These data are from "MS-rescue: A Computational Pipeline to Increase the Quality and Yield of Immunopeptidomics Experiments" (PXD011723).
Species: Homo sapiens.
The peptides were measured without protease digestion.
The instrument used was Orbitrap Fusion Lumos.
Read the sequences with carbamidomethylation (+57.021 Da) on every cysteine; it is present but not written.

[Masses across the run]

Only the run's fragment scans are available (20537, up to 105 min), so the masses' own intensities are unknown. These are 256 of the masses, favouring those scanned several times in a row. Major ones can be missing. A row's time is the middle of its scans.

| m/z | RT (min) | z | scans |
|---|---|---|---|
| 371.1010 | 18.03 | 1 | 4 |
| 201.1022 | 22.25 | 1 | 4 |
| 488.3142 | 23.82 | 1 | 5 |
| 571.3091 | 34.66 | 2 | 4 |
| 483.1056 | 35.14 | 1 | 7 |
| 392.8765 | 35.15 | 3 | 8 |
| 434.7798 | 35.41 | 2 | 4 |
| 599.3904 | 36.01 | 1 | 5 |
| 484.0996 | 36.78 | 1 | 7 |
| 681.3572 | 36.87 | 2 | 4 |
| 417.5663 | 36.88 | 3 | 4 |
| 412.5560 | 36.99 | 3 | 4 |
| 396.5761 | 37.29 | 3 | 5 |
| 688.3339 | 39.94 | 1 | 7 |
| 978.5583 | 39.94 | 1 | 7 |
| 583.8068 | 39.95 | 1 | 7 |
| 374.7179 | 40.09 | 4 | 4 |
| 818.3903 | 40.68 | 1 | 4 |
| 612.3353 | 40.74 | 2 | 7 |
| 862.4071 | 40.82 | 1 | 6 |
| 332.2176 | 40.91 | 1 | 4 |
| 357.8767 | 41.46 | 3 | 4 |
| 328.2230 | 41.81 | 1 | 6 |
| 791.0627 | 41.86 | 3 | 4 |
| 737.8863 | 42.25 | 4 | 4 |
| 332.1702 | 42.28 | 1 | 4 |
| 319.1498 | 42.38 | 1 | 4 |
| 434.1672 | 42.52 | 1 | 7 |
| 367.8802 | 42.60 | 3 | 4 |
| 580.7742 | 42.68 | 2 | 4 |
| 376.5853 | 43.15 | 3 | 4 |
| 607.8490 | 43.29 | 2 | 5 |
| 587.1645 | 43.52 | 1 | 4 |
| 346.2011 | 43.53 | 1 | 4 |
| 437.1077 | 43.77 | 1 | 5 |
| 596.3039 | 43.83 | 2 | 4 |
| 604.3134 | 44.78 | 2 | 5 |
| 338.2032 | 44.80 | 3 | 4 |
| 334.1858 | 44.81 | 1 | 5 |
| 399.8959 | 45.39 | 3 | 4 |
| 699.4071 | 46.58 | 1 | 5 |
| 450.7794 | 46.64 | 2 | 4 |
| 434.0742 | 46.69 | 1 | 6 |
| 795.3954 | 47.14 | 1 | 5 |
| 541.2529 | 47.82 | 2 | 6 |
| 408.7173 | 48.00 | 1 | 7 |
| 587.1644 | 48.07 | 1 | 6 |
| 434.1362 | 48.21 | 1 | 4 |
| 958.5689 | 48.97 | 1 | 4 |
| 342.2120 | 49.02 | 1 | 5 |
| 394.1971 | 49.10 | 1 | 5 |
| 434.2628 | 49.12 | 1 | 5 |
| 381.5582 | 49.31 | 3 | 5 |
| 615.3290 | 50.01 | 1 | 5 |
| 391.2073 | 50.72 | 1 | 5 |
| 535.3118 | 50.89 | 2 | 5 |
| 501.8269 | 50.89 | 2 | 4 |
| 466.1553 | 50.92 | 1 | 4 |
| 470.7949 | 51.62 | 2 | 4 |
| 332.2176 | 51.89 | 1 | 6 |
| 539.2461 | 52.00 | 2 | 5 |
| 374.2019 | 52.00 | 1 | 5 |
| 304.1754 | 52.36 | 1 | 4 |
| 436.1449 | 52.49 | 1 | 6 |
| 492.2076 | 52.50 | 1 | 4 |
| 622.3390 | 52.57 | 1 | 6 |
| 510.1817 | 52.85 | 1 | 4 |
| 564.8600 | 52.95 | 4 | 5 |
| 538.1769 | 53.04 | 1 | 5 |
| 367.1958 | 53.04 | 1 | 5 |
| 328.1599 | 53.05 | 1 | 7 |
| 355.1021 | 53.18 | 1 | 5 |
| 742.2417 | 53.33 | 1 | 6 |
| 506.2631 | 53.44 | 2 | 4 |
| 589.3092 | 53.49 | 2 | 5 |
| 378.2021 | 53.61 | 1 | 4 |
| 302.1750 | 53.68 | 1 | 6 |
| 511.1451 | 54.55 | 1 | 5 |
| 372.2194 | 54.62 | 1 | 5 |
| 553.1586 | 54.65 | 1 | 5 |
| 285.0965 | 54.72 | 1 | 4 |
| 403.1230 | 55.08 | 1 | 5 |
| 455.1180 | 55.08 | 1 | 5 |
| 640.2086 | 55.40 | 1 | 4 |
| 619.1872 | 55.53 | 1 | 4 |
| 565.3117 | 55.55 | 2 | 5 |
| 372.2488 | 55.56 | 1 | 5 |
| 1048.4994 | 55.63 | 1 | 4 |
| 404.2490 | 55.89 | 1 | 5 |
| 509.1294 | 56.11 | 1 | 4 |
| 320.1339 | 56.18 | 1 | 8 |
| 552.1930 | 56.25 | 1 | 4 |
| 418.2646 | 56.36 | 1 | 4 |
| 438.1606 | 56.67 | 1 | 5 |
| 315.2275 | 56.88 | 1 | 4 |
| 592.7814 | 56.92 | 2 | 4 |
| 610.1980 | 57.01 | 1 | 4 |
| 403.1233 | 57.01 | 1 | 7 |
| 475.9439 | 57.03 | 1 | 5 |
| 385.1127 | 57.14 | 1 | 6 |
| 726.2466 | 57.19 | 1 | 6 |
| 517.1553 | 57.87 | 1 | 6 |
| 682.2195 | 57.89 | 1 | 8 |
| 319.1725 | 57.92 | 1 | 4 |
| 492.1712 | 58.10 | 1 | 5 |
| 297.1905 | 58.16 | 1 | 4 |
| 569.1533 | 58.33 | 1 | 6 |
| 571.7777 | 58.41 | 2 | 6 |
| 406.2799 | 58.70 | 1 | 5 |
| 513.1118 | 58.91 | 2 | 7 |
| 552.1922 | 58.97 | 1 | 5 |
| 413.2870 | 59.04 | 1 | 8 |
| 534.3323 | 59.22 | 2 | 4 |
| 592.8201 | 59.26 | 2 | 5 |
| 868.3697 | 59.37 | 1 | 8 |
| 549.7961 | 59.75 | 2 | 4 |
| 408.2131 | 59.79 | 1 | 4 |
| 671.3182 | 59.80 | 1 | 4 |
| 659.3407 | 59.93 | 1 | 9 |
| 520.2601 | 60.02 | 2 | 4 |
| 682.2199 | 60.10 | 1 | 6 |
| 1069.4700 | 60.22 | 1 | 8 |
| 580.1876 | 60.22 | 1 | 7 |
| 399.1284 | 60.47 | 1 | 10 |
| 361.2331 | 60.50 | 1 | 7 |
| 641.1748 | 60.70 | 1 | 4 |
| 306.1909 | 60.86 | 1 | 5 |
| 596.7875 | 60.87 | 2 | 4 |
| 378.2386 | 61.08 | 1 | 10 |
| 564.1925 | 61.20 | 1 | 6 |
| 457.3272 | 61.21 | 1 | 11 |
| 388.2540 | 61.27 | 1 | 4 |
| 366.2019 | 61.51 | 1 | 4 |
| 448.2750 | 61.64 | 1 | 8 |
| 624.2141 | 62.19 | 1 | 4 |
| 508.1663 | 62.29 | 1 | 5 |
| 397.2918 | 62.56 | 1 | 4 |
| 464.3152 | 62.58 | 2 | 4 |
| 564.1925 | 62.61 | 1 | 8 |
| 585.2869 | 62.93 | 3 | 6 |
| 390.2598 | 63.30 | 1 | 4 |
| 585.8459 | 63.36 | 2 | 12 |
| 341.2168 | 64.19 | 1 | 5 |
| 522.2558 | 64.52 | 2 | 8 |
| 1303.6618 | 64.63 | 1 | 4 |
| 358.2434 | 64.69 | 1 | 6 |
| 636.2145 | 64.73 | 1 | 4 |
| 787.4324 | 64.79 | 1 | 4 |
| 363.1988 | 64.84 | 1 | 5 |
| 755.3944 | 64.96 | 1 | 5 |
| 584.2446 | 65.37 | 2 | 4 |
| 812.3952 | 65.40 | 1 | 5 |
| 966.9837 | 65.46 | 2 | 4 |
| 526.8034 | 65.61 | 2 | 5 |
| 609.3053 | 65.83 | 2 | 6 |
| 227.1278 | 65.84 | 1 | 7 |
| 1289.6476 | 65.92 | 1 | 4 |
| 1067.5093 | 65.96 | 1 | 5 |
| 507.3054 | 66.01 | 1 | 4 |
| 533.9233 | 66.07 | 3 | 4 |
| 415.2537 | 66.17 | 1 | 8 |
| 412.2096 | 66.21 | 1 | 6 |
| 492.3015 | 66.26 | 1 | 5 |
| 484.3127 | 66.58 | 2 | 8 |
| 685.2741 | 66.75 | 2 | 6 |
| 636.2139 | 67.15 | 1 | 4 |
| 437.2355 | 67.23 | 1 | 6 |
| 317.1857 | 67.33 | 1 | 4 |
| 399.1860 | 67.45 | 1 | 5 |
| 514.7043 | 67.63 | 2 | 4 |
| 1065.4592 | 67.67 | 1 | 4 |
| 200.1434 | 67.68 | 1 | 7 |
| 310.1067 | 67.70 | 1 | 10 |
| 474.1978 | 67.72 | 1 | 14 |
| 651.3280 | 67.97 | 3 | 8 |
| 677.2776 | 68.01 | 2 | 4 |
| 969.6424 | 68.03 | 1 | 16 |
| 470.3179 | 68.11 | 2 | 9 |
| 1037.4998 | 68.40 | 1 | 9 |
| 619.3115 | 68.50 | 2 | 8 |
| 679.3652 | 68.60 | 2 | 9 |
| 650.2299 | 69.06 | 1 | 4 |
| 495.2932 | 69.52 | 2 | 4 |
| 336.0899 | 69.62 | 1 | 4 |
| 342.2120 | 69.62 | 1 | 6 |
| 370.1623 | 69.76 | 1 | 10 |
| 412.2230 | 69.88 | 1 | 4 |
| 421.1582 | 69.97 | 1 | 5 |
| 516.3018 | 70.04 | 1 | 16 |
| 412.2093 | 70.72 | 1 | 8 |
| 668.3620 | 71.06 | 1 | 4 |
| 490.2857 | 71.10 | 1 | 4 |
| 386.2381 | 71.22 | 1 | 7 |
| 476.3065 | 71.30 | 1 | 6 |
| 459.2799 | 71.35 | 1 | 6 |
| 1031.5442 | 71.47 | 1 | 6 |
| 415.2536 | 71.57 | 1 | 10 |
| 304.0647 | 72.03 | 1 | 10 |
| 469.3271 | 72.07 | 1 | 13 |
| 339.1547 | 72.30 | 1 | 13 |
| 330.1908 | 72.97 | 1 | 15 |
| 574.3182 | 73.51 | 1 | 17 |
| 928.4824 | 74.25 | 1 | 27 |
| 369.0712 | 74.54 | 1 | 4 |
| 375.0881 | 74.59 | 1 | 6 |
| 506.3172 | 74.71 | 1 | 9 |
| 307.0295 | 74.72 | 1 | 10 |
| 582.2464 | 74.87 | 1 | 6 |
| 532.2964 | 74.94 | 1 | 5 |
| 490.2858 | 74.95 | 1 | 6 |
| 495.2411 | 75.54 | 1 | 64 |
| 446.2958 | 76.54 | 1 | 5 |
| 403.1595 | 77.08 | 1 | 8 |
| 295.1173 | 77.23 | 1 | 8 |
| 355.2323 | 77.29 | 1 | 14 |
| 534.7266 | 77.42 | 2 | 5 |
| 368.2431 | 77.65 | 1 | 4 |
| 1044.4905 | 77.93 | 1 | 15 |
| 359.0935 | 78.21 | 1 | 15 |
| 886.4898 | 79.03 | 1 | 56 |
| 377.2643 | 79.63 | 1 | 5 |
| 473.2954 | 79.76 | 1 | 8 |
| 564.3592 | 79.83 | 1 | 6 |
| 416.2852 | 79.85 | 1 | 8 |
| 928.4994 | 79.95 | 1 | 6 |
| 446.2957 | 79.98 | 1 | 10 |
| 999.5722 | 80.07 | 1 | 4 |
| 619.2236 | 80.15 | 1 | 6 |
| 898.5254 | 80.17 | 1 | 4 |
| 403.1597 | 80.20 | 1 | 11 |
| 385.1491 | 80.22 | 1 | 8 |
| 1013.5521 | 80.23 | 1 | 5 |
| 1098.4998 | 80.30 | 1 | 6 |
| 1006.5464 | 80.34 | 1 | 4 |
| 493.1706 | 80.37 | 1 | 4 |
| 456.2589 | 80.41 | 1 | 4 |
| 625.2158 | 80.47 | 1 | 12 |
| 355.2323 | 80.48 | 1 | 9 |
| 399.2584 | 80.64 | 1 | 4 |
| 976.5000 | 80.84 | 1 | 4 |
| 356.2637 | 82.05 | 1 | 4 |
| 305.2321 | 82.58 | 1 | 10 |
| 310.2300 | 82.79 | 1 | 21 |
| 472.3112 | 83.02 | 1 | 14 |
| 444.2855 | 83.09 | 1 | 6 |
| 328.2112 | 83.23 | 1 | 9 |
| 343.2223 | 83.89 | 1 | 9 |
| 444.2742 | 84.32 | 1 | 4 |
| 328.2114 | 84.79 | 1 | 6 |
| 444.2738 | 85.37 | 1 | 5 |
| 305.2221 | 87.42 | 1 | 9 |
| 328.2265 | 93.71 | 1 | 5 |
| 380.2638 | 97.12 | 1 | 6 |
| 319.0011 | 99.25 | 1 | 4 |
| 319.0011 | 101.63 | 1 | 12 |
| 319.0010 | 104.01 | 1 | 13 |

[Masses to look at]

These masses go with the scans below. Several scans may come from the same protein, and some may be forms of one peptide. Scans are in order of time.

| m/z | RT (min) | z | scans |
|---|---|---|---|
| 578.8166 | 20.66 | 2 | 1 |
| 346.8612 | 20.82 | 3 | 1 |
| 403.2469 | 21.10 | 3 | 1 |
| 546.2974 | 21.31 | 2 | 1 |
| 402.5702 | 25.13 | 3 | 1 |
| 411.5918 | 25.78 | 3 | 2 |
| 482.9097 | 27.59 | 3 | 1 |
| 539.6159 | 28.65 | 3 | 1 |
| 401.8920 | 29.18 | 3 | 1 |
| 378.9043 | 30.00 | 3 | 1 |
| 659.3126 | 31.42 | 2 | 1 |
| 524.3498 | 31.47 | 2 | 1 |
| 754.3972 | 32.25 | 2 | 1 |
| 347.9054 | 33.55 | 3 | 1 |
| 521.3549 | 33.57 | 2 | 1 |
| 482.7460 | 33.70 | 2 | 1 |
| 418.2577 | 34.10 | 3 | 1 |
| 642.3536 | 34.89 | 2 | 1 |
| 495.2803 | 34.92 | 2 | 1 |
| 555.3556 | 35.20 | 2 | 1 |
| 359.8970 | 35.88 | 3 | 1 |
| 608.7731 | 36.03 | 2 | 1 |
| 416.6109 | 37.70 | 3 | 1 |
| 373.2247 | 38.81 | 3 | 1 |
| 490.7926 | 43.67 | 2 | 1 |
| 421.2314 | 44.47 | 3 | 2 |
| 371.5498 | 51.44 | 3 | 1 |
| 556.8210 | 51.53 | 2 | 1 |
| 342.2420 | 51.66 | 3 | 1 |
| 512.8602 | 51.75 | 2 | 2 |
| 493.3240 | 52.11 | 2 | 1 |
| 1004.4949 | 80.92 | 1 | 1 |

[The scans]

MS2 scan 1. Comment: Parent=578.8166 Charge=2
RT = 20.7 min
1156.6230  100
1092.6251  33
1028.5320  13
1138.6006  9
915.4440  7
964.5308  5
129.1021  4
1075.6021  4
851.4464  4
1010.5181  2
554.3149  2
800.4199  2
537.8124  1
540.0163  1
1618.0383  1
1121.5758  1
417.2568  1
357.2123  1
Top hit: KIDM[+15.9949]VHRNK [fairly high]
Peak labels: 129.1021 = y1-H2O, 357.2123 = b3, 417.2568 = y3, 554.3149 = y4, 800.4199 = y6, 851.4464 = y7-CH4SO, 915.4440 = y7, 964.5308 = y8-CH4SO, 1010.5181 = b8, 1028.5320 = y8, 1156.6230 = p

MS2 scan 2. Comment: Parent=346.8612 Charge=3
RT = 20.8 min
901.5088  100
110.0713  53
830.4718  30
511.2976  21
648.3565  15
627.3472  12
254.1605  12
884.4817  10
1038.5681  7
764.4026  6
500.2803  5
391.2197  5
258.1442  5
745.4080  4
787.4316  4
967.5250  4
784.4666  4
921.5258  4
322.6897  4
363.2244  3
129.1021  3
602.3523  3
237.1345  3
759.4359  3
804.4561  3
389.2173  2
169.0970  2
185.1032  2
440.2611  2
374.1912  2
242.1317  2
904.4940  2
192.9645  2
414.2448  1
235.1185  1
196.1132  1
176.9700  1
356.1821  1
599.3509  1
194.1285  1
Top hit: HPRHPRPAA [high]
Peak labels: 110.0713 = immonium H, 169.0970 = int(PA), 196.1132 = b3(2+), 235.1185 = b2, 254.1605 = int(PR), 258.1442 = y3, 363.2244 = a3, 374.1912 = b3-NH3, 391.2197 = b3, 414.2448 = y4, 511.2976 = y5, 648.3565 = y6, 764.4026 = b6-NH3, 787.4316 = y7-NH3, 804.4561 = y7, 884.4817 = y8-NH3, 901.5088 = y8, 1038.5681 = p

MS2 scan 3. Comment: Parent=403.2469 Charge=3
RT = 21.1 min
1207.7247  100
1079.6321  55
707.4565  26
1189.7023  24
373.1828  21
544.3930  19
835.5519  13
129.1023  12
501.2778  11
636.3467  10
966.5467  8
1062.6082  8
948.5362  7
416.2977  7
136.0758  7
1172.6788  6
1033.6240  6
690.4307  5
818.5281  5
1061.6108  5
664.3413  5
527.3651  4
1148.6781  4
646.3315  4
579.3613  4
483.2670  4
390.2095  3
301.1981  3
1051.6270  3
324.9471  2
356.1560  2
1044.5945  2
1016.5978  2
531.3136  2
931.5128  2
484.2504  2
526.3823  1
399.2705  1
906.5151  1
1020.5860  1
Top hit: RTDKYKRLK [high]
Peak labels: 129.1023 = y1-H2O, 136.0758 = immonium Y, 356.1560 = b3-NH3, 373.1828 = b3, 399.2705 = y3-NH3, 416.2977 = y3, 483.2670 = b4-H2O, 484.2504 = b4-NH3, 501.2778 = b4, 526.3823 = y4-H2O, 527.3651 = y4-NH3, 531.3136 = b8(2+), 544.3930 = y4, 636.3467 = a5, 646.3315 = b5-H2O, 664.3413 = b5, 690.4307 = y5-NH3, 707.4565 = y5, 818.5281 = y6-NH3, 835.5519 = y6, 931.5128 = b7-NH3, 948.5362 = b7, 1033.6240 = y8-H2O, 1044.5945 = b8-NH3, 1051.6270 = y8, 1207.7247 = p

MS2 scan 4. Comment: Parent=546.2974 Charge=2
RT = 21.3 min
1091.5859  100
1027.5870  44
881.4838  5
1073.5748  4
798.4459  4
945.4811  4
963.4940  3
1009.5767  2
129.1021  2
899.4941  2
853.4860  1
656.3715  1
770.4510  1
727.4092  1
Top hit: RLKEEAAM[+15.9949]K [fairly high]
Peak labels: 129.1021 = y1-H2O, 656.3715 = b5, 727.4092 = b6, 770.4510 = a7, 798.4459 = b7, 881.4838 = b8-CH4SO, 945.4811 = b8, 1091.5859 = p

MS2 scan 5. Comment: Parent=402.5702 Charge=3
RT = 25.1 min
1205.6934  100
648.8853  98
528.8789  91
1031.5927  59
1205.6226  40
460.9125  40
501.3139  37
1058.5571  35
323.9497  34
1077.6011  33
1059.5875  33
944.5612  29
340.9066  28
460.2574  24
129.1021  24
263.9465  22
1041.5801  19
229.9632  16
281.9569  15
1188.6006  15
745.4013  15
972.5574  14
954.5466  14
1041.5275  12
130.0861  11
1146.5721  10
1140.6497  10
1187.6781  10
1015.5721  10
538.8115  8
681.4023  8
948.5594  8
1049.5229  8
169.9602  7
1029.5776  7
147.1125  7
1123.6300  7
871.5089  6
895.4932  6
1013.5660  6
Top hit: no reliable match

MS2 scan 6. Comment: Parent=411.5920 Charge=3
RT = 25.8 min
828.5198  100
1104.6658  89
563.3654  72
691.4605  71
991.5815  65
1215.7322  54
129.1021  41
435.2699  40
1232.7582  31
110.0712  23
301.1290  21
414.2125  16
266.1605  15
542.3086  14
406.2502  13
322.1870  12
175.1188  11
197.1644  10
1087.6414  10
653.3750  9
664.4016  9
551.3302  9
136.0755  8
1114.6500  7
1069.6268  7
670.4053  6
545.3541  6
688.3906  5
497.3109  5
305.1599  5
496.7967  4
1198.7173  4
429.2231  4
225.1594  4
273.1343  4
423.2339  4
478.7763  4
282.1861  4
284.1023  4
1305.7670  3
Top hit: KLYHKKIFR [high]
Peak labels: 110.0712 = immonium H, 136.0755 = immonium Y, 175.1188 = y1, 225.1594 = b2-NH3, 266.1605 = int(HK), 273.1343 = int(YH-CO), 282.1861 = y4(2+), 301.1290 = int(YH), 305.1599 = y2-NH3, 322.1870 = y2, 406.2502 = y6-NH3(2+), 414.2125 = int(LYH), 429.2231 = int(YHK), 435.2699 = y3, 542.3086 = b4, 545.3541 = y4-H2O, 563.3654 = y4, 653.3750 = b5-NH3, 670.4053 = b5, 691.4605 = y5, 828.5198 = y6, 991.5815 = y7, 1087.6414 = y8-NH3, 1104.6658 = y8, 1232.7582 = p

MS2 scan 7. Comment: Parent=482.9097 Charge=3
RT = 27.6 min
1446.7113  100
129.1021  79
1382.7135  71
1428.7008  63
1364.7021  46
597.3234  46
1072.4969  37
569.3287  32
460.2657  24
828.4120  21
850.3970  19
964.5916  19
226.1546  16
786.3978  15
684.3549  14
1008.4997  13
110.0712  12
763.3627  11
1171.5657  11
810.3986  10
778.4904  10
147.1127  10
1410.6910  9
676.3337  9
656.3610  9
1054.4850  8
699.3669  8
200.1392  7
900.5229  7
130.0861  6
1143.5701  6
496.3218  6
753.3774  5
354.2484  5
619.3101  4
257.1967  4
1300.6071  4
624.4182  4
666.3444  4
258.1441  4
Top hit: RVFGHSSGPM[+15.9949]VEK [high]
Peak labels: 110.0712 = immonium H, 129.1021 = y1-H2O, 130.0861 = y1-NH3, 147.1127 = y1, 258.1441 = y2-H2O, 460.2657 = b4, 569.3287 = a5, 597.3234 = b5, 619.3101 = y5, 656.3610 = a6, 666.3444 = b6-H2O, 676.3337 = y6, 684.3549 = b6, 699.3669 = y7-CH4SO, 753.3774 = b7-H2O, 763.3627 = y7, 786.3978 = y8-CH4SO, 810.3986 = b8-H2O, 828.4120 = b8, 850.3970 = y8, 1008.4997 = b10-CH4SO, 1054.4850 = b10-H2O, 1072.4969 = b10, 1143.5701 = a11, 1171.5657 = b11, 1300.6071 = b12, 1446.7113 = p

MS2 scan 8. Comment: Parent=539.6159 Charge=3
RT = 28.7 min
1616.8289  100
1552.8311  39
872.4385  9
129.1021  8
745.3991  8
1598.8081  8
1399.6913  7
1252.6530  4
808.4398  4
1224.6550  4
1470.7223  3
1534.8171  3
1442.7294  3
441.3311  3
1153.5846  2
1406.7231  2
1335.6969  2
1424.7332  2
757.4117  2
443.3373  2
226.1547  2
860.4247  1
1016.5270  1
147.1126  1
Top hit: RIFVNDDRHVM[+15.9949]AK [high]
Peak labels: 129.1021 = y1-H2O, 147.1126 = y1, 745.3991 = b6, 757.4117 = y6, 808.4398 = y7-CH4SO, 860.4247 = b7, 872.4385 = y7, 1016.5270 = b8, 1153.5846 = b9, 1224.6550 = a10, 1252.6530 = b10, 1335.6969 = b11-CH4SO, 1399.6913 = b11, 1406.7231 = b12-CH4SO, 1442.7294 = y12-H2O, 1470.7223 = b12, 1616.8289 = p

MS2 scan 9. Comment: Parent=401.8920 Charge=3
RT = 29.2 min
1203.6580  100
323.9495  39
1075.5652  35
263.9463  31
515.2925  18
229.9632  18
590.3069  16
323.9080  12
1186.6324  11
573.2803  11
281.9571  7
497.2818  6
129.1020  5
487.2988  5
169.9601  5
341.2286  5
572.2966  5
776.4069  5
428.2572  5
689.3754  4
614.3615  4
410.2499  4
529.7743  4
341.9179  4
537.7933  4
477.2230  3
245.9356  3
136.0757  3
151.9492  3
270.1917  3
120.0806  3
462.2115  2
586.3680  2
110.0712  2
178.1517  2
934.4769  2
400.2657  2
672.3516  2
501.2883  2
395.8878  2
Top hit: RIASSQLTGLGT [medium] or SSNILVKNDLT [very low]
More than one sequence is compatible with the scan.
Peak labels for the first candidate: 270.1917 = b2, 341.2286 = b3, 395.8878 = p-H2O(3+), 400.2657 = a4, 410.2499 = b4-H2O, 428.2572 = b4, 487.2988 = a5, 497.2818 = b5-H2O, 515.2925 = b5, 672.3516 = y7-NH3, 689.3754 = y7, 776.4069 = y8, 934.4769 = y10, 1203.6580 = p

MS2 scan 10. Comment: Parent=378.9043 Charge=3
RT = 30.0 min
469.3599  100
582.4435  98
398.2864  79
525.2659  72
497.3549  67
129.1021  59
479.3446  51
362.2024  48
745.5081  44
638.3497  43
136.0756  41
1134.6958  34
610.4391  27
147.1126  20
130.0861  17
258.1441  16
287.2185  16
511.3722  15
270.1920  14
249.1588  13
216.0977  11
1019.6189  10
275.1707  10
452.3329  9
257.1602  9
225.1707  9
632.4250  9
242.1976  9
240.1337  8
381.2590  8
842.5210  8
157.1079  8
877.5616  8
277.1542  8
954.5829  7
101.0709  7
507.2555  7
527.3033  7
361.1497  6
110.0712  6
Top hit: RLKVLYSQK [high]
Peak labels: 101.0709 = immonium Q, 129.1021 = y1-H2O, 130.0861 = y1-NH3, 136.0756 = immonium Y, 147.1126 = y1, 216.0977 = int(SQ), 242.1976 = a2, 249.1588 = int(LY-CO), 257.1602 = y2-H2O, 258.1441 = y2-NH3, 270.1920 = b2, 275.1707 = y2, 277.1542 = int(LY), 362.2024 = y3, 381.2590 = b3-NH3, 398.2864 = b3, 469.3599 = a4, 479.3446 = b4-H2O, 497.3549 = b4, 507.2555 = y4-H2O, 525.2659 = y4, 582.4435 = a5, 610.4391 = b5, 638.3497 = y5, 842.5210 = b7-H2O, 1134.6958 = p

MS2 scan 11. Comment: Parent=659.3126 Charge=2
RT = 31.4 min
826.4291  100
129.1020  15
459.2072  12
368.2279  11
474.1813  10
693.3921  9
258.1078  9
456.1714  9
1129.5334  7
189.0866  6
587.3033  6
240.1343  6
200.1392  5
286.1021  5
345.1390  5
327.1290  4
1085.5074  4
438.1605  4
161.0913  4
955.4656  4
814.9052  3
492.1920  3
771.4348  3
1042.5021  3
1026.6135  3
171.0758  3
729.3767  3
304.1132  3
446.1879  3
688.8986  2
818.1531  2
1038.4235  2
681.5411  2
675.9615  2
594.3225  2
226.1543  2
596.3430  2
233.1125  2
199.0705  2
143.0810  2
Top hit: STSSEPAAKPEVD [high]
Peak labels: 143.0810 = int(AA), 161.0913 = a2, 171.0758 = b2-H2O, 189.0866 = b2, 200.1392 = int(AK), 226.1543 = int(KP), 233.1125 = y2, 240.1343 = int(PAA), 258.1078 = b3-H2O, 286.1021 = int(SSE-H2O), 304.1132 = int(SSE), 345.1390 = b4-H2O, 368.2279 = int(PAAK), 459.2072 = y4, 474.1813 = b5-H2O, 492.1920 = b5, 587.3033 = y5, 594.3225 = int(PAAKPE), 729.3767 = y7, 826.4291 = y8, 955.4656 = y9, 1042.5021 = y10, 1085.5074 = b11, 1129.5334 = y11

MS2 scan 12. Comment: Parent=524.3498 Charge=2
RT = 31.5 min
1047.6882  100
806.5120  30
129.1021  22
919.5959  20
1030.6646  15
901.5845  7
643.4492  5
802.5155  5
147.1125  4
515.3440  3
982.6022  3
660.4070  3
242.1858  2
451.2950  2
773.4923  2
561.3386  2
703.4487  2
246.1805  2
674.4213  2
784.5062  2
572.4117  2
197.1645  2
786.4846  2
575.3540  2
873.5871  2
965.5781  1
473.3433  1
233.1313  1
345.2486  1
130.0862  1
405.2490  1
Top hit: KLYAVKVVK [high]
Peak labels: 129.1021 = y1-H2O, 130.0862 = y1-NH3, 147.1125 = y1, 242.1858 = b2, 246.1805 = y2, 345.2486 = y3, 405.2490 = b3, 451.2950 = b8(2+), 473.3433 = y4, 515.3440 = p-H2O(2+), 572.4117 = y5, 575.3540 = b5, 643.4492 = y6, 703.4487 = b6, 784.5062 = b7-H2O, 802.5155 = b7, 806.5120 = y7, 873.5871 = a8, 901.5845 = b8, 919.5959 = y8, 1047.6882 = p

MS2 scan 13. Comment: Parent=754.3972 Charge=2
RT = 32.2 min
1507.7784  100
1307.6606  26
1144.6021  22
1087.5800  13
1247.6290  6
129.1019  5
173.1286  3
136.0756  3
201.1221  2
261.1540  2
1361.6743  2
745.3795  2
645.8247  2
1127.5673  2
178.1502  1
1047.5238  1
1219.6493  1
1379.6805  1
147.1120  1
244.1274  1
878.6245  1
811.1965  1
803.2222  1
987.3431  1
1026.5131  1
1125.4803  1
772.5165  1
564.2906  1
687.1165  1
Top hit: SLYGPGTNRTTVNK [fairly high]
Peak labels: 129.1019 = y1-H2O, 136.0756 = immonium Y, 147.1120 = y1, 173.1286 = a2, 201.1221 = b2, 244.1274 = y2-NH3, 261.1540 = y2, 564.2906 = y11-NH3(2+), 645.8247 = y12-NH3(2+), 1047.5238 = b10, 1087.5800 = y10, 1127.5673 = y11-NH3, 1144.6021 = y11, 1247.6290 = b12, 1307.6606 = y12, 1361.6743 = b13, 1507.7784 = p

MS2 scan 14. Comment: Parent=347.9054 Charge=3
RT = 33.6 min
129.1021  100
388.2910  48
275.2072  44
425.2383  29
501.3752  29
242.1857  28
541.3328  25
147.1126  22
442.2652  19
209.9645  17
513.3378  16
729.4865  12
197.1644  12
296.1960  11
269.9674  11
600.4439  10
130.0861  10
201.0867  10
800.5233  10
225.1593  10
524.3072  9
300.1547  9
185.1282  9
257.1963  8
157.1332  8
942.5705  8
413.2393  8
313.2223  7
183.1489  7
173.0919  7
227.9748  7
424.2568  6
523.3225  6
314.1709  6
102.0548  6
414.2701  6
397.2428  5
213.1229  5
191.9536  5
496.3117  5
Top hit: KLAEVILKK [high]
Peak labels: 102.0548 = immonium E, 129.1021 = y1-H2O, 130.0861 = y1-NH3, 147.1126 = y1, 157.1332 = int(LA-CO), 173.0919 = int(AE-CO), 185.1282 = int(LA), 201.0867 = int(AE), 213.1229 = b4-NH3(2+), 225.1593 = b2-NH3, 242.1857 = b2, 257.1963 = y2-H2O, 275.2072 = y2, 296.1960 = b3-NH3, 300.1547 = int(AEV), 313.2223 = b3, 314.1709 = int(LAE), 388.2910 = y3, 413.2393 = int(LAEV), 414.2701 = a4, 424.2568 = b4-H2O, 425.2383 = b4-NH3, 442.2652 = b4, 501.3752 = y4, 513.3378 = a5, 523.3225 = b5-H2O, 524.3072 = b5-NH3, 541.3328 = b5, 600.4439 = y5, 729.4865 = y6, 800.5233 = y7

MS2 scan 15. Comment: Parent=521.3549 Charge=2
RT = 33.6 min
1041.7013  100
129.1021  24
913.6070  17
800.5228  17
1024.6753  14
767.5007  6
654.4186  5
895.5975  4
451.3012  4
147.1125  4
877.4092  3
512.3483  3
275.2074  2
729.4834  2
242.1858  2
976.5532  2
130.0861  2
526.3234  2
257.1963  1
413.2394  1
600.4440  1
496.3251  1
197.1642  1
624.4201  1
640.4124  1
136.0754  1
Same neutral mass as scan 14, at another charge and at about the same time. Shared peaks include scan 14's b2, y1, y2, y5, y6 and y7.
Top hit: KLAEVILKK [high]
Peak labels: 129.1021 = y1-H2O, 130.0861 = y1-NH3, 147.1125 = y1, 242.1858 = b2, 257.1963 = y2-H2O, 275.2074 = y2, 413.2394 = int(LAEV), 512.3483 = p-H2O(2+), 600.4440 = y5, 654.4186 = b6, 729.4834 = y6, 767.5007 = b7, 800.5228 = y7, 895.5975 = b8, 913.6070 = y8, 1041.7013 = p

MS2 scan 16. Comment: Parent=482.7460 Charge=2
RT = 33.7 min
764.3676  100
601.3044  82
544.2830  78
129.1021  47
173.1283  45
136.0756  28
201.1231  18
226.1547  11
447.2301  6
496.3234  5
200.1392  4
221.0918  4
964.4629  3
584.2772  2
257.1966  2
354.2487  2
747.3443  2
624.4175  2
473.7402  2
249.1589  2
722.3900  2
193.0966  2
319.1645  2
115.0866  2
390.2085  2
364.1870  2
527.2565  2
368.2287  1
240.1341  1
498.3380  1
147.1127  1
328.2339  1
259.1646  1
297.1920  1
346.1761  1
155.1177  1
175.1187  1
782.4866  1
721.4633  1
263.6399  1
Relative to scan 13, the neutral mass is about 543.30 Da lighter. Recurring here: scan 13's b2. Shifted by that mass: that scan's y10 to 544.2830 (y5 here), y11 to 601.3044 (y6 here), y12 to 764.3676 (y7 here).
Top hit: SLYGPGTNR [high]
Peak labels: 136.0756 = immonium Y, 173.1283 = a2, 175.1187 = y1, 193.0966 = int(YG-CO), 201.1231 = b2, 221.0918 = int(YG), 263.6399 = y5-H2O(2+), 346.1761 = b3-H2O, 364.1870 = b3, 390.2085 = y3, 447.2301 = y4, 473.7402 = p-H2O(2+), 527.2565 = y5-NH3, 544.2830 = y5, 584.2772 = y6-NH3, 601.3044 = y6, 747.3443 = y7-NH3, 764.3676 = y7

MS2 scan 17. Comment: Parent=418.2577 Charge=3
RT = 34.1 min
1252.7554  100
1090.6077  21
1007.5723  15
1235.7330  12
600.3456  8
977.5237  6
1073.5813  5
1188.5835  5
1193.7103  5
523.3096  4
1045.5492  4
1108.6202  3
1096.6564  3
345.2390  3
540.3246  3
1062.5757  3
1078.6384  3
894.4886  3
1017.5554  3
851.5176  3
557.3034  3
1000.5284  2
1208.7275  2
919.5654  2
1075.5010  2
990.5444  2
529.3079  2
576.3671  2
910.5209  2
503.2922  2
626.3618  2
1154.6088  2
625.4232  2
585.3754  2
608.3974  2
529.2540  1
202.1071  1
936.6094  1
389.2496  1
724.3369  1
Top hit: RLRNLPTINR [fairly high]
Peak labels: 503.2922 = y4, 523.3096 = b4-NH3, 600.3456 = y5, 851.5176 = b7, 1078.6384 = b9, 1096.6564 = y9, 1252.7554 = p

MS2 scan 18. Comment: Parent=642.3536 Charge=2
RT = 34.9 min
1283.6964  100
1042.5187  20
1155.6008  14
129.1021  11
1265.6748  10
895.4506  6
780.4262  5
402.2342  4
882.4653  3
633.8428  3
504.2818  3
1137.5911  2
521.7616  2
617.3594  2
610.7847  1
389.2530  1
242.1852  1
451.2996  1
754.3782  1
Top hit: KLFDYSKPSAK [high]
Peak labels: 129.1021 = y1-H2O, 242.1852 = b2, 389.2530 = b3, 402.2342 = y4, 504.2818 = b4, 521.7616 = y9(2+), 617.3594 = y6, 633.8428 = p-NH3(2+), 754.3782 = b6, 780.4262 = y7, 882.4653 = b7, 895.4506 = y8, 1042.5187 = y9, 1137.5911 = b10, 1155.6008 = y10, 1283.6964 = p

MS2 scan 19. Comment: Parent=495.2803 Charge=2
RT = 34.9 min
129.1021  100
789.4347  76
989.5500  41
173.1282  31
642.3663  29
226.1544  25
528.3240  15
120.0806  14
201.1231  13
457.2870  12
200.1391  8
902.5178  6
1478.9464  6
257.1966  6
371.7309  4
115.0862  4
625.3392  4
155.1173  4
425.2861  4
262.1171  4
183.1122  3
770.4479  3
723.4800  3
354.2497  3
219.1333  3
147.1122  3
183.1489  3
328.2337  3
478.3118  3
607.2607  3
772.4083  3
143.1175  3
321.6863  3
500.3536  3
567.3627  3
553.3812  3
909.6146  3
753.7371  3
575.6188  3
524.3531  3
Top hit: SLFNAPRGK [high]
Peak labels: 120.0806 = immonium F, 129.1021 = y1-H2O, 147.1122 = y1, 173.1282 = a2, 183.1122 = b2-H2O, 201.1231 = b2, 262.1171 = int(FN), 321.6863 = y6(2+), 457.2870 = y4, 528.3240 = y5, 625.3392 = y6-NH3, 642.3663 = y6, 772.4083 = y7-NH3, 789.4347 = y7, 902.5178 = y8, 989.5500 = p

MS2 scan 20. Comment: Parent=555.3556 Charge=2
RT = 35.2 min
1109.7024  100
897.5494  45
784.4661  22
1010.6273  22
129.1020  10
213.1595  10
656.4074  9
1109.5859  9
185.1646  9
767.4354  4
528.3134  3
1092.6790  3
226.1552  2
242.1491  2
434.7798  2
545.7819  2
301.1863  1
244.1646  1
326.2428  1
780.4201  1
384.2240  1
Top hit: VLIQKNLGPK [high]
Peak labels: 129.1020 = y1-H2O, 185.1646 = a2, 213.1595 = b2, 226.1552 = y2-H2O, 242.1491 = int(IQ), 244.1646 = y2, 301.1863 = y3, 326.2428 = b3, 384.2240 = y7-NH3(2+), 528.3134 = y5, 656.4074 = y6, 767.4354 = y7-NH3, 784.4661 = y7, 897.5494 = y8, 1010.6273 = y9, 1109.7024 = p

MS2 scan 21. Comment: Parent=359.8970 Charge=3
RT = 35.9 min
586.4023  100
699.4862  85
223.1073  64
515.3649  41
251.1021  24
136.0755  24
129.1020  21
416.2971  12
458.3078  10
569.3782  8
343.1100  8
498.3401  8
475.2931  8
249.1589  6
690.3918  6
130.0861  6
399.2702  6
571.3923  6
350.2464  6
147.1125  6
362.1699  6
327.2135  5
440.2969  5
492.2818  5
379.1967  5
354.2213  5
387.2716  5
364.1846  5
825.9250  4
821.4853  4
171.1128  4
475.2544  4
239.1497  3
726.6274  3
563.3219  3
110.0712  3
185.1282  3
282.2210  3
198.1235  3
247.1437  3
Top hit: KSYLAVRLK [high]
Peak labels: 129.1020 = y1-H2O, 130.0861 = y1-NH3, 136.0755 = immonium Y, 147.1125 = y1, 171.1128 = int(AV), 185.1282 = int(LA), 198.1235 = b2-H2O, 223.1073 = int(SY-CO), 251.1021 = int(SY), 327.2135 = int(AVR), 350.2464 = y6(2+), 354.2213 = p-NH3(3+), 362.1699 = b3-NH3, 364.1846 = int(SYL), 379.1967 = b3, 399.2702 = y3-NH3, 416.2971 = y3, 440.2969 = int(LAVR), 475.2544 = b4-NH3, 475.2931 = y8(2+), 492.2818 = b4, 498.3401 = y4-NH3, 515.3649 = y4, 563.3219 = b5, 569.3782 = y5-NH3, 586.4023 = y5, 699.4862 = y6

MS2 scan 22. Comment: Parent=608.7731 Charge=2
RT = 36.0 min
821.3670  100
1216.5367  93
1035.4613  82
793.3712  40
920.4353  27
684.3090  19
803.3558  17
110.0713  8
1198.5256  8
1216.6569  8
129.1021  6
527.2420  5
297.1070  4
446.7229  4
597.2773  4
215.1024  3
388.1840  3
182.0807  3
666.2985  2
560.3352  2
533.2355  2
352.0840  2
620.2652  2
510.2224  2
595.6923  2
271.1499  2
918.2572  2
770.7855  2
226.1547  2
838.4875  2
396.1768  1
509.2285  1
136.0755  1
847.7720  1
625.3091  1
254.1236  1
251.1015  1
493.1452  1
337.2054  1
Top hit: NRYYSHVDY [high]
Peak labels: 110.0713 = immonium H, 136.0755 = immonium Y, 182.0807 = y1, 215.1024 = int(VD), 251.1015 = int(YS), 254.1236 = b2-NH3, 271.1499 = b2, 297.1070 = y2, 396.1768 = y3, 509.2285 = b8-H2O(2+), 533.2355 = y4, 597.2773 = b4, 620.2652 = y5, 666.2985 = b5-H2O, 684.3090 = b5, 793.3712 = a6, 803.3558 = b6-H2O, 821.3670 = b6, 920.4353 = b7, 1035.4613 = b8, 1216.5367 = p

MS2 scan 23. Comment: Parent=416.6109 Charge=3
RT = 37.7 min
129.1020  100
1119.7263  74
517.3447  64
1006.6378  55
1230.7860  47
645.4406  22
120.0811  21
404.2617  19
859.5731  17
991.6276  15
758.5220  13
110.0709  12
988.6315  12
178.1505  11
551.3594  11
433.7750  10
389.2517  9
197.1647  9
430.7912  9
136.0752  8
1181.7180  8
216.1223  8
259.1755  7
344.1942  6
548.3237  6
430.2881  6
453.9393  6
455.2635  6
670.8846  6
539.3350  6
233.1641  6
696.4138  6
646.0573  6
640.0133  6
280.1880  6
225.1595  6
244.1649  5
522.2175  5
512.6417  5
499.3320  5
Top hit: KLFTLKLTRK [high]
Peak labels: 120.0811 = immonium F, 129.1020 = y1-H2O, 225.1595 = b2-NH3, 259.1755 = y4(2+), 389.2517 = b3, 404.2617 = y3, 430.2881 = y7(2+), 499.3320 = y4-H2O, 517.3447 = y4, 551.3594 = b9(2+), 645.4406 = y5, 758.5220 = y6, 859.5731 = y7, 988.6315 = y8-H2O, 1006.6378 = y8, 1119.7263 = y9

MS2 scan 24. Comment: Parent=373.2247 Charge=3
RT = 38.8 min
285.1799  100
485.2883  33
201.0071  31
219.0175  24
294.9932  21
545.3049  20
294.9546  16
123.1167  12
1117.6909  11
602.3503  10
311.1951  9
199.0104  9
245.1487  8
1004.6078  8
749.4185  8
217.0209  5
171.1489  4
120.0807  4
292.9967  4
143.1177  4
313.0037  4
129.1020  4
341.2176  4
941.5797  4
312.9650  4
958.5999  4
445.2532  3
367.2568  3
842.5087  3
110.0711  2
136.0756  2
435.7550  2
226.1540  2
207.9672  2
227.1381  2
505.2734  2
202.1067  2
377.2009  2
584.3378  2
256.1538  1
Top hit: VVAVFPKTEK [fairly high]
Peak labels: 120.0807 = immonium F, 129.1020 = y1-H2O, 171.1489 = a2, 377.2009 = y3, 584.3378 = y5-H2O, 602.3503 = y5, 749.4185 = y6, 842.5087 = b8

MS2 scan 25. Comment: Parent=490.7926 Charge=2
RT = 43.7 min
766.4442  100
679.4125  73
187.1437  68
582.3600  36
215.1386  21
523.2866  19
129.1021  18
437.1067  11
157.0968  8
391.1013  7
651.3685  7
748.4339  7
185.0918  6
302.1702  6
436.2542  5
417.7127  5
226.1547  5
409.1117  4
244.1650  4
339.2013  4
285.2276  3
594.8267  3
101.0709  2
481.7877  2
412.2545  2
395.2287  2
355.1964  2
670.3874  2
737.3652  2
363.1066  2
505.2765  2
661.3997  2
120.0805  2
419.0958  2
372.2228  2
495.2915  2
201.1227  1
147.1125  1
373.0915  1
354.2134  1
Top hit: TISPPLQPK [high]
Peak labels: 101.0709 = immonium Q, 129.1021 = y1-H2O, 147.1125 = y1, 157.0968 = int(SP-CO), 185.0918 = int(SP), 187.1437 = a2, 201.1227 = int(IS), 215.1386 = b2, 226.1547 = y2-H2O, 244.1650 = y2, 302.1702 = b3, 339.2013 = int(PLQ), 354.2134 = y3-H2O, 355.1964 = y3-NH3, 372.2228 = y3, 395.2287 = int(ISPP), 436.2542 = int(PPLQ), 481.7877 = p-H2O(2+), 582.3600 = y5, 679.4125 = y6, 748.4339 = y7-H2O, 766.4442 = y7

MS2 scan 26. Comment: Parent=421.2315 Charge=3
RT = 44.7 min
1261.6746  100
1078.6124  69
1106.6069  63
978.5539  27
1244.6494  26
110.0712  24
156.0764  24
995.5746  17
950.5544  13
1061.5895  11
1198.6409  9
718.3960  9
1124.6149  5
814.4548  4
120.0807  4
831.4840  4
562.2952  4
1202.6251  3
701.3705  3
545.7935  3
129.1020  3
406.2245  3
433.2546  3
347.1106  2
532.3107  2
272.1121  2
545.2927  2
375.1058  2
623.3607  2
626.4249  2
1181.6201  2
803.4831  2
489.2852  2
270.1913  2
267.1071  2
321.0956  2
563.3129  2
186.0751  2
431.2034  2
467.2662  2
Top hit: RLYERLFQH [high]
Peak labels: 110.0712 = immonium H, 120.0807 = immonium F, 156.0764 = y1, 267.1071 = y2-NH3, 270.1913 = b2, 431.2034 = y3, 433.2546 = b3, 545.2927 = b8-NH3(2+), 562.2952 = b4, 701.3705 = b5-NH3, 718.3960 = b5, 803.4831 = a6, 814.4548 = b6-NH3, 831.4840 = b6, 950.5544 = a7, 978.5539 = b7, 1078.6124 = a8, 1106.6069 = b8, 1261.6746 = p

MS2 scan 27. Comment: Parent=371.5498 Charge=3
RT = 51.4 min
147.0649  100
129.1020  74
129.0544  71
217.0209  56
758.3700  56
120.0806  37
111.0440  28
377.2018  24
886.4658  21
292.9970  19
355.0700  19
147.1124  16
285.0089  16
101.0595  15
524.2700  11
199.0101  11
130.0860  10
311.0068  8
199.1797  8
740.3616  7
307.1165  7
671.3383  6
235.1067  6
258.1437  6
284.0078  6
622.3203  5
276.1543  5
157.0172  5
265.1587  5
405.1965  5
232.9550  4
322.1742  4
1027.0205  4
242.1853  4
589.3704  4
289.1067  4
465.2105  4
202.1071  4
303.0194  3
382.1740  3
Top hit: LLKSFFTEK [high]
Peak labels: 120.0806 = immonium F, 129.1020 = y1-H2O, 130.0860 = y1-NH3, 147.1124 = y1, 199.1797 = a2, 258.1437 = y2-H2O, 276.1543 = y2, 377.2018 = y3, 382.1740 = int(SFF), 524.2700 = y4, 589.3704 = b5, 671.3383 = y5, 740.3616 = y6-H2O, 758.3700 = y6, 886.4658 = y7

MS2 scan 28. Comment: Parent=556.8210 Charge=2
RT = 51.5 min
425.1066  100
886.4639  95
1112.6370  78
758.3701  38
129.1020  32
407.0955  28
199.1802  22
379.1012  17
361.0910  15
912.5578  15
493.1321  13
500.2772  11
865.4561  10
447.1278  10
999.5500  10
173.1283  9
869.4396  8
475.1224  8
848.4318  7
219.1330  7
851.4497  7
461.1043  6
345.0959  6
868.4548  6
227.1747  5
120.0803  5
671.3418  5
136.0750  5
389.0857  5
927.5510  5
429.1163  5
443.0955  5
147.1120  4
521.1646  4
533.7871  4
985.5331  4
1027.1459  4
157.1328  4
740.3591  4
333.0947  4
The same neutral mass as scan 27, at another charge and at about the same time. The peaks in common include that scan's y1, y5, y6 and y7.
Top hit: LLKSFFTEK [high]
Peak labels: 120.0803 = immonium F, 129.1020 = y1-H2O, 147.1120 = y1, 199.1802 = a2, 227.1747 = b2, 500.2772 = y8(2+), 671.3418 = y5, 740.3591 = y6-H2O, 758.3701 = y6, 868.4548 = y7-H2O, 869.4396 = y7-NH3, 886.4639 = y7, 999.5500 = y8, 1112.6370 = p

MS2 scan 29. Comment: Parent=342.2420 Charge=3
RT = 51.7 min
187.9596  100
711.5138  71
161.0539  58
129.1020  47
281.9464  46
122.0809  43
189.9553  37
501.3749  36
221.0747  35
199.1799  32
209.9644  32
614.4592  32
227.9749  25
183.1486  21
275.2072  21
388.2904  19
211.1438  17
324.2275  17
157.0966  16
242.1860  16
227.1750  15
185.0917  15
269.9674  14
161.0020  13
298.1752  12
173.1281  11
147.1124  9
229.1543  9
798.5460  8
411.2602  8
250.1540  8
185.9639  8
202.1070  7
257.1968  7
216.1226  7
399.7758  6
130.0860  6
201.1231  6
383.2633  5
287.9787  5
Top hit: LISPIILKK [high]
Peak labels: 129.1020 = y1-H2O, 130.0860 = y1-NH3, 147.1124 = y1, 199.1799 = a2, 227.1750 = b2, 257.1968 = y2-H2O, 275.2072 = y2, 298.1752 = int(ISP), 324.2275 = int(PII), 383.2633 = a4, 388.2904 = y3, 399.7758 = y7(2+), 411.2602 = b4, 501.3749 = y4, 614.4592 = y5, 711.5138 = y6, 798.5460 = y7

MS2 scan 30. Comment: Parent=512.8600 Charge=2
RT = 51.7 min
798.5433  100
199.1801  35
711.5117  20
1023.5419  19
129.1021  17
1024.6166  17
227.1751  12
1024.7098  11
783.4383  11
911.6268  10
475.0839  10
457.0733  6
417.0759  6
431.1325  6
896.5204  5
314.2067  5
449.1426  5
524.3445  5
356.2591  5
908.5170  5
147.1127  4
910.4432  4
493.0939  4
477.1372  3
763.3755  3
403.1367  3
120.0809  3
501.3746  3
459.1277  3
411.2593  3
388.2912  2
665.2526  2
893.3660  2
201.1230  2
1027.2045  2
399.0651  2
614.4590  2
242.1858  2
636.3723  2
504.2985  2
Same neutral mass as scan 29, in a different charge state and at about the same time. The peaks in common include scan 29's b2, b4, y1, y3, y4, y5, y6 and y7.
Top hit: LISPIILKK [high]
Peak labels: 129.1021 = y1-H2O, 147.1127 = y1, 199.1801 = a2, 201.1230 = int(IS), 227.1751 = b2, 242.1858 = int(LK), 314.2067 = b3, 356.2591 = y6(2+), 388.2912 = y3, 411.2593 = b4, 501.3746 = y4, 524.3445 = b5, 614.4590 = y5, 711.5117 = y6, 798.5433 = y7, 911.6268 = y8, 1024.7098 = p

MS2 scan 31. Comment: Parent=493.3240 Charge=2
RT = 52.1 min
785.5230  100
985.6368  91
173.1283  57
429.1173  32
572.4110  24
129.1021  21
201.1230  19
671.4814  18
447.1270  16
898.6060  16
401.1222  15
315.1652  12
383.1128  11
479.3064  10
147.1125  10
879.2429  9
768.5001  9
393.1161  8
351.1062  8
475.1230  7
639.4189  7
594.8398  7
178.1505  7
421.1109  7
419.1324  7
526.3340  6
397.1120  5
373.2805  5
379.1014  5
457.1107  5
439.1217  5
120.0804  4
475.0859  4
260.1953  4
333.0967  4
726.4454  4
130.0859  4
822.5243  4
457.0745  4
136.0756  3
Top hit: SLNVAKLLK [high]
Peak labels: 129.1021 = y1-H2O, 130.0859 = y1-NH3, 147.1125 = y1, 173.1283 = a2, 201.1230 = b2, 260.1953 = y2, 315.1652 = b3, 373.2805 = y3, 572.4110 = y5, 671.4814 = y6, 726.4454 = b7, 768.5001 = y7-NH3, 785.5230 = y7, 898.6060 = y8, 985.6368 = p

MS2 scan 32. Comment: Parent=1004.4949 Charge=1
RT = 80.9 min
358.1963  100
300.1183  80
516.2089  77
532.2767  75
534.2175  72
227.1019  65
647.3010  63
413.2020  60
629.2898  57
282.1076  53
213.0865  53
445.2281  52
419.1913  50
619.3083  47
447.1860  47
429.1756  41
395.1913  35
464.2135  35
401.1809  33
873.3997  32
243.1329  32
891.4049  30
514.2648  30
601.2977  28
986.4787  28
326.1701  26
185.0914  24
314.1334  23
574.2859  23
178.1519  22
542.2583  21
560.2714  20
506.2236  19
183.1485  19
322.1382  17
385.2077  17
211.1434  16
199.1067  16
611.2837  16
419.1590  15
Top hit: LPDSFSPEL [high]
Peak labels: 183.1485 = a2, 211.1434 = b2, 243.1329 = y2-H2O, 282.1076 = int(PDS-H2O), 300.1183 = int(PDS), 314.1334 = int(SPE), 322.1382 = int(SFS), 326.1701 = b3, 358.1963 = y3, 385.2077 = a4, 395.1913 = b4-H2O, 413.2020 = b4, 419.1913 = int(SFSP), 445.2281 = y4, 447.1860 = int(PDSF), 532.2767 = a5, 534.2175 = int(PDSFS), 542.2583 = b5-H2O, 560.2714 = b5, 574.2859 = y5-H2O, 619.3083 = a6, 629.2898 = b6-H2O, 647.3010 = b6, 873.3997 = b8, 891.4049 = y8, 986.4787 = p-H2O

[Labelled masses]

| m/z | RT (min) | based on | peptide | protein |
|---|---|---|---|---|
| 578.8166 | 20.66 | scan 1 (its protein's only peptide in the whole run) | KIDM[+15.9949]VHRNK | FGFR1OP2 (rests on one peptide) |
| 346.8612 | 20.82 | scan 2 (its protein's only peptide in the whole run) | HPRHPRPAA | MTCH1 (rests on one peptide) |
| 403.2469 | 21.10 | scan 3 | RTDKYKRLK | TMCO1 |
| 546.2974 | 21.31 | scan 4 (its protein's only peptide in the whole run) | RLKEEAAM[+15.9949]K | FAM162A (rests on one peptide) |
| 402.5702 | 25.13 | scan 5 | not assigned | - |
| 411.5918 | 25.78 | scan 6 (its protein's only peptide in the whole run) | KLYHKKIFR | XPO6 (rests on one peptide) |
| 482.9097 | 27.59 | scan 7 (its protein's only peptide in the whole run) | RVFGHSSGPM[+15.9949]VEK | FUNDC1 (rests on one peptide) |
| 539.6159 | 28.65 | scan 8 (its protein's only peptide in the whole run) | RIFVNDDRHVM[+15.9949]AK | ILF3 (rests on one peptide) |
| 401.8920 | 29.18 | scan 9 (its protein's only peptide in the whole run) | RIASSQLTGLGT (uncertain) | FAT4, if the peptide is right (rests on one peptide) |
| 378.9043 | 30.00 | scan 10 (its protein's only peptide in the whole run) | RLKVLYSQK | CDC20 (rests on one peptide) |
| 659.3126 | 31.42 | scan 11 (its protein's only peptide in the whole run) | STSSEPAAKPEVD | MRPL18 (rests on one peptide) |
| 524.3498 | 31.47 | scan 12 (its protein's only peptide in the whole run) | KLYAVKVVK | MASTL (rests on one peptide) |
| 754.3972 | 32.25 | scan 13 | SLYGPGTNRTTVNK | NOL7 |
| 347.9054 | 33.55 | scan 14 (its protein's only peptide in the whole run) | KLAEVILKK | HDAC7 (rests on one peptide) |
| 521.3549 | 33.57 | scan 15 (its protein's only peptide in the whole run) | KLAEVILKK | HDAC7 (rests on one peptide) |
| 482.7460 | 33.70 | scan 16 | SLYGPGTNR | NOL7 |
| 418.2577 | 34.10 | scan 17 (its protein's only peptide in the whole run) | RLRNLPTINR | LGALS9 (rests on one peptide) |
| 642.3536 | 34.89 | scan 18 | KLFDYSKPSAK | CSTF1 |
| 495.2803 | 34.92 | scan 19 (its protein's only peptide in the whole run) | SLFNAPRGK | NOP2 (rests on one peptide) |
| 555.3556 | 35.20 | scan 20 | VLIQKNLGPK | ADD1 |
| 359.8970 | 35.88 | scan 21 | KSYLAVRLK | NOL7 |
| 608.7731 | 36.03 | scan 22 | NRYYSHVDY | PPHLN1 |
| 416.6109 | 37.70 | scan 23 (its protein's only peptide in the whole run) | KLFTLKLTRK | PRPF38B (rests on one peptide) |
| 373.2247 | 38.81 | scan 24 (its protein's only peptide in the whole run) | VVAVFPKTEK | RPP30 (rests on one peptide) |
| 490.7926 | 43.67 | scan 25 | TISPPLQPK | DHX29 |
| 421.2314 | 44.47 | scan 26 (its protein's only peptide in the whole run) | RLYERLFQH | QARS1 (rests on one peptide) |
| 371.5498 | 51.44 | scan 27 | LLKSFFTEK | TMED3 |
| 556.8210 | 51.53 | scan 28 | LLKSFFTEK | TMED3 |
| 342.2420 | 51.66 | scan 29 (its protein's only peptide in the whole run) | LISPIILKK | KDM4B (rests on one peptide) |
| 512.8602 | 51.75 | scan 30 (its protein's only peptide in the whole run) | LISPIILKK | KDM4B (rests on one peptide) |
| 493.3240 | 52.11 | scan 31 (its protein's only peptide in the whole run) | SLNVAKLLK | EXOC3 (rests on one peptide) |
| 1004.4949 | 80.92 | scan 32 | LPDSFSPEL | GRK2 |

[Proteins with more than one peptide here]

- Scans 13, 16 and 21: 3 peptides of U3 small nucleolar RNA-associated protein NOL7 (NOL7, Q9UMY1). These scans cover residues 170-178 and 197-210 of its 257 residues.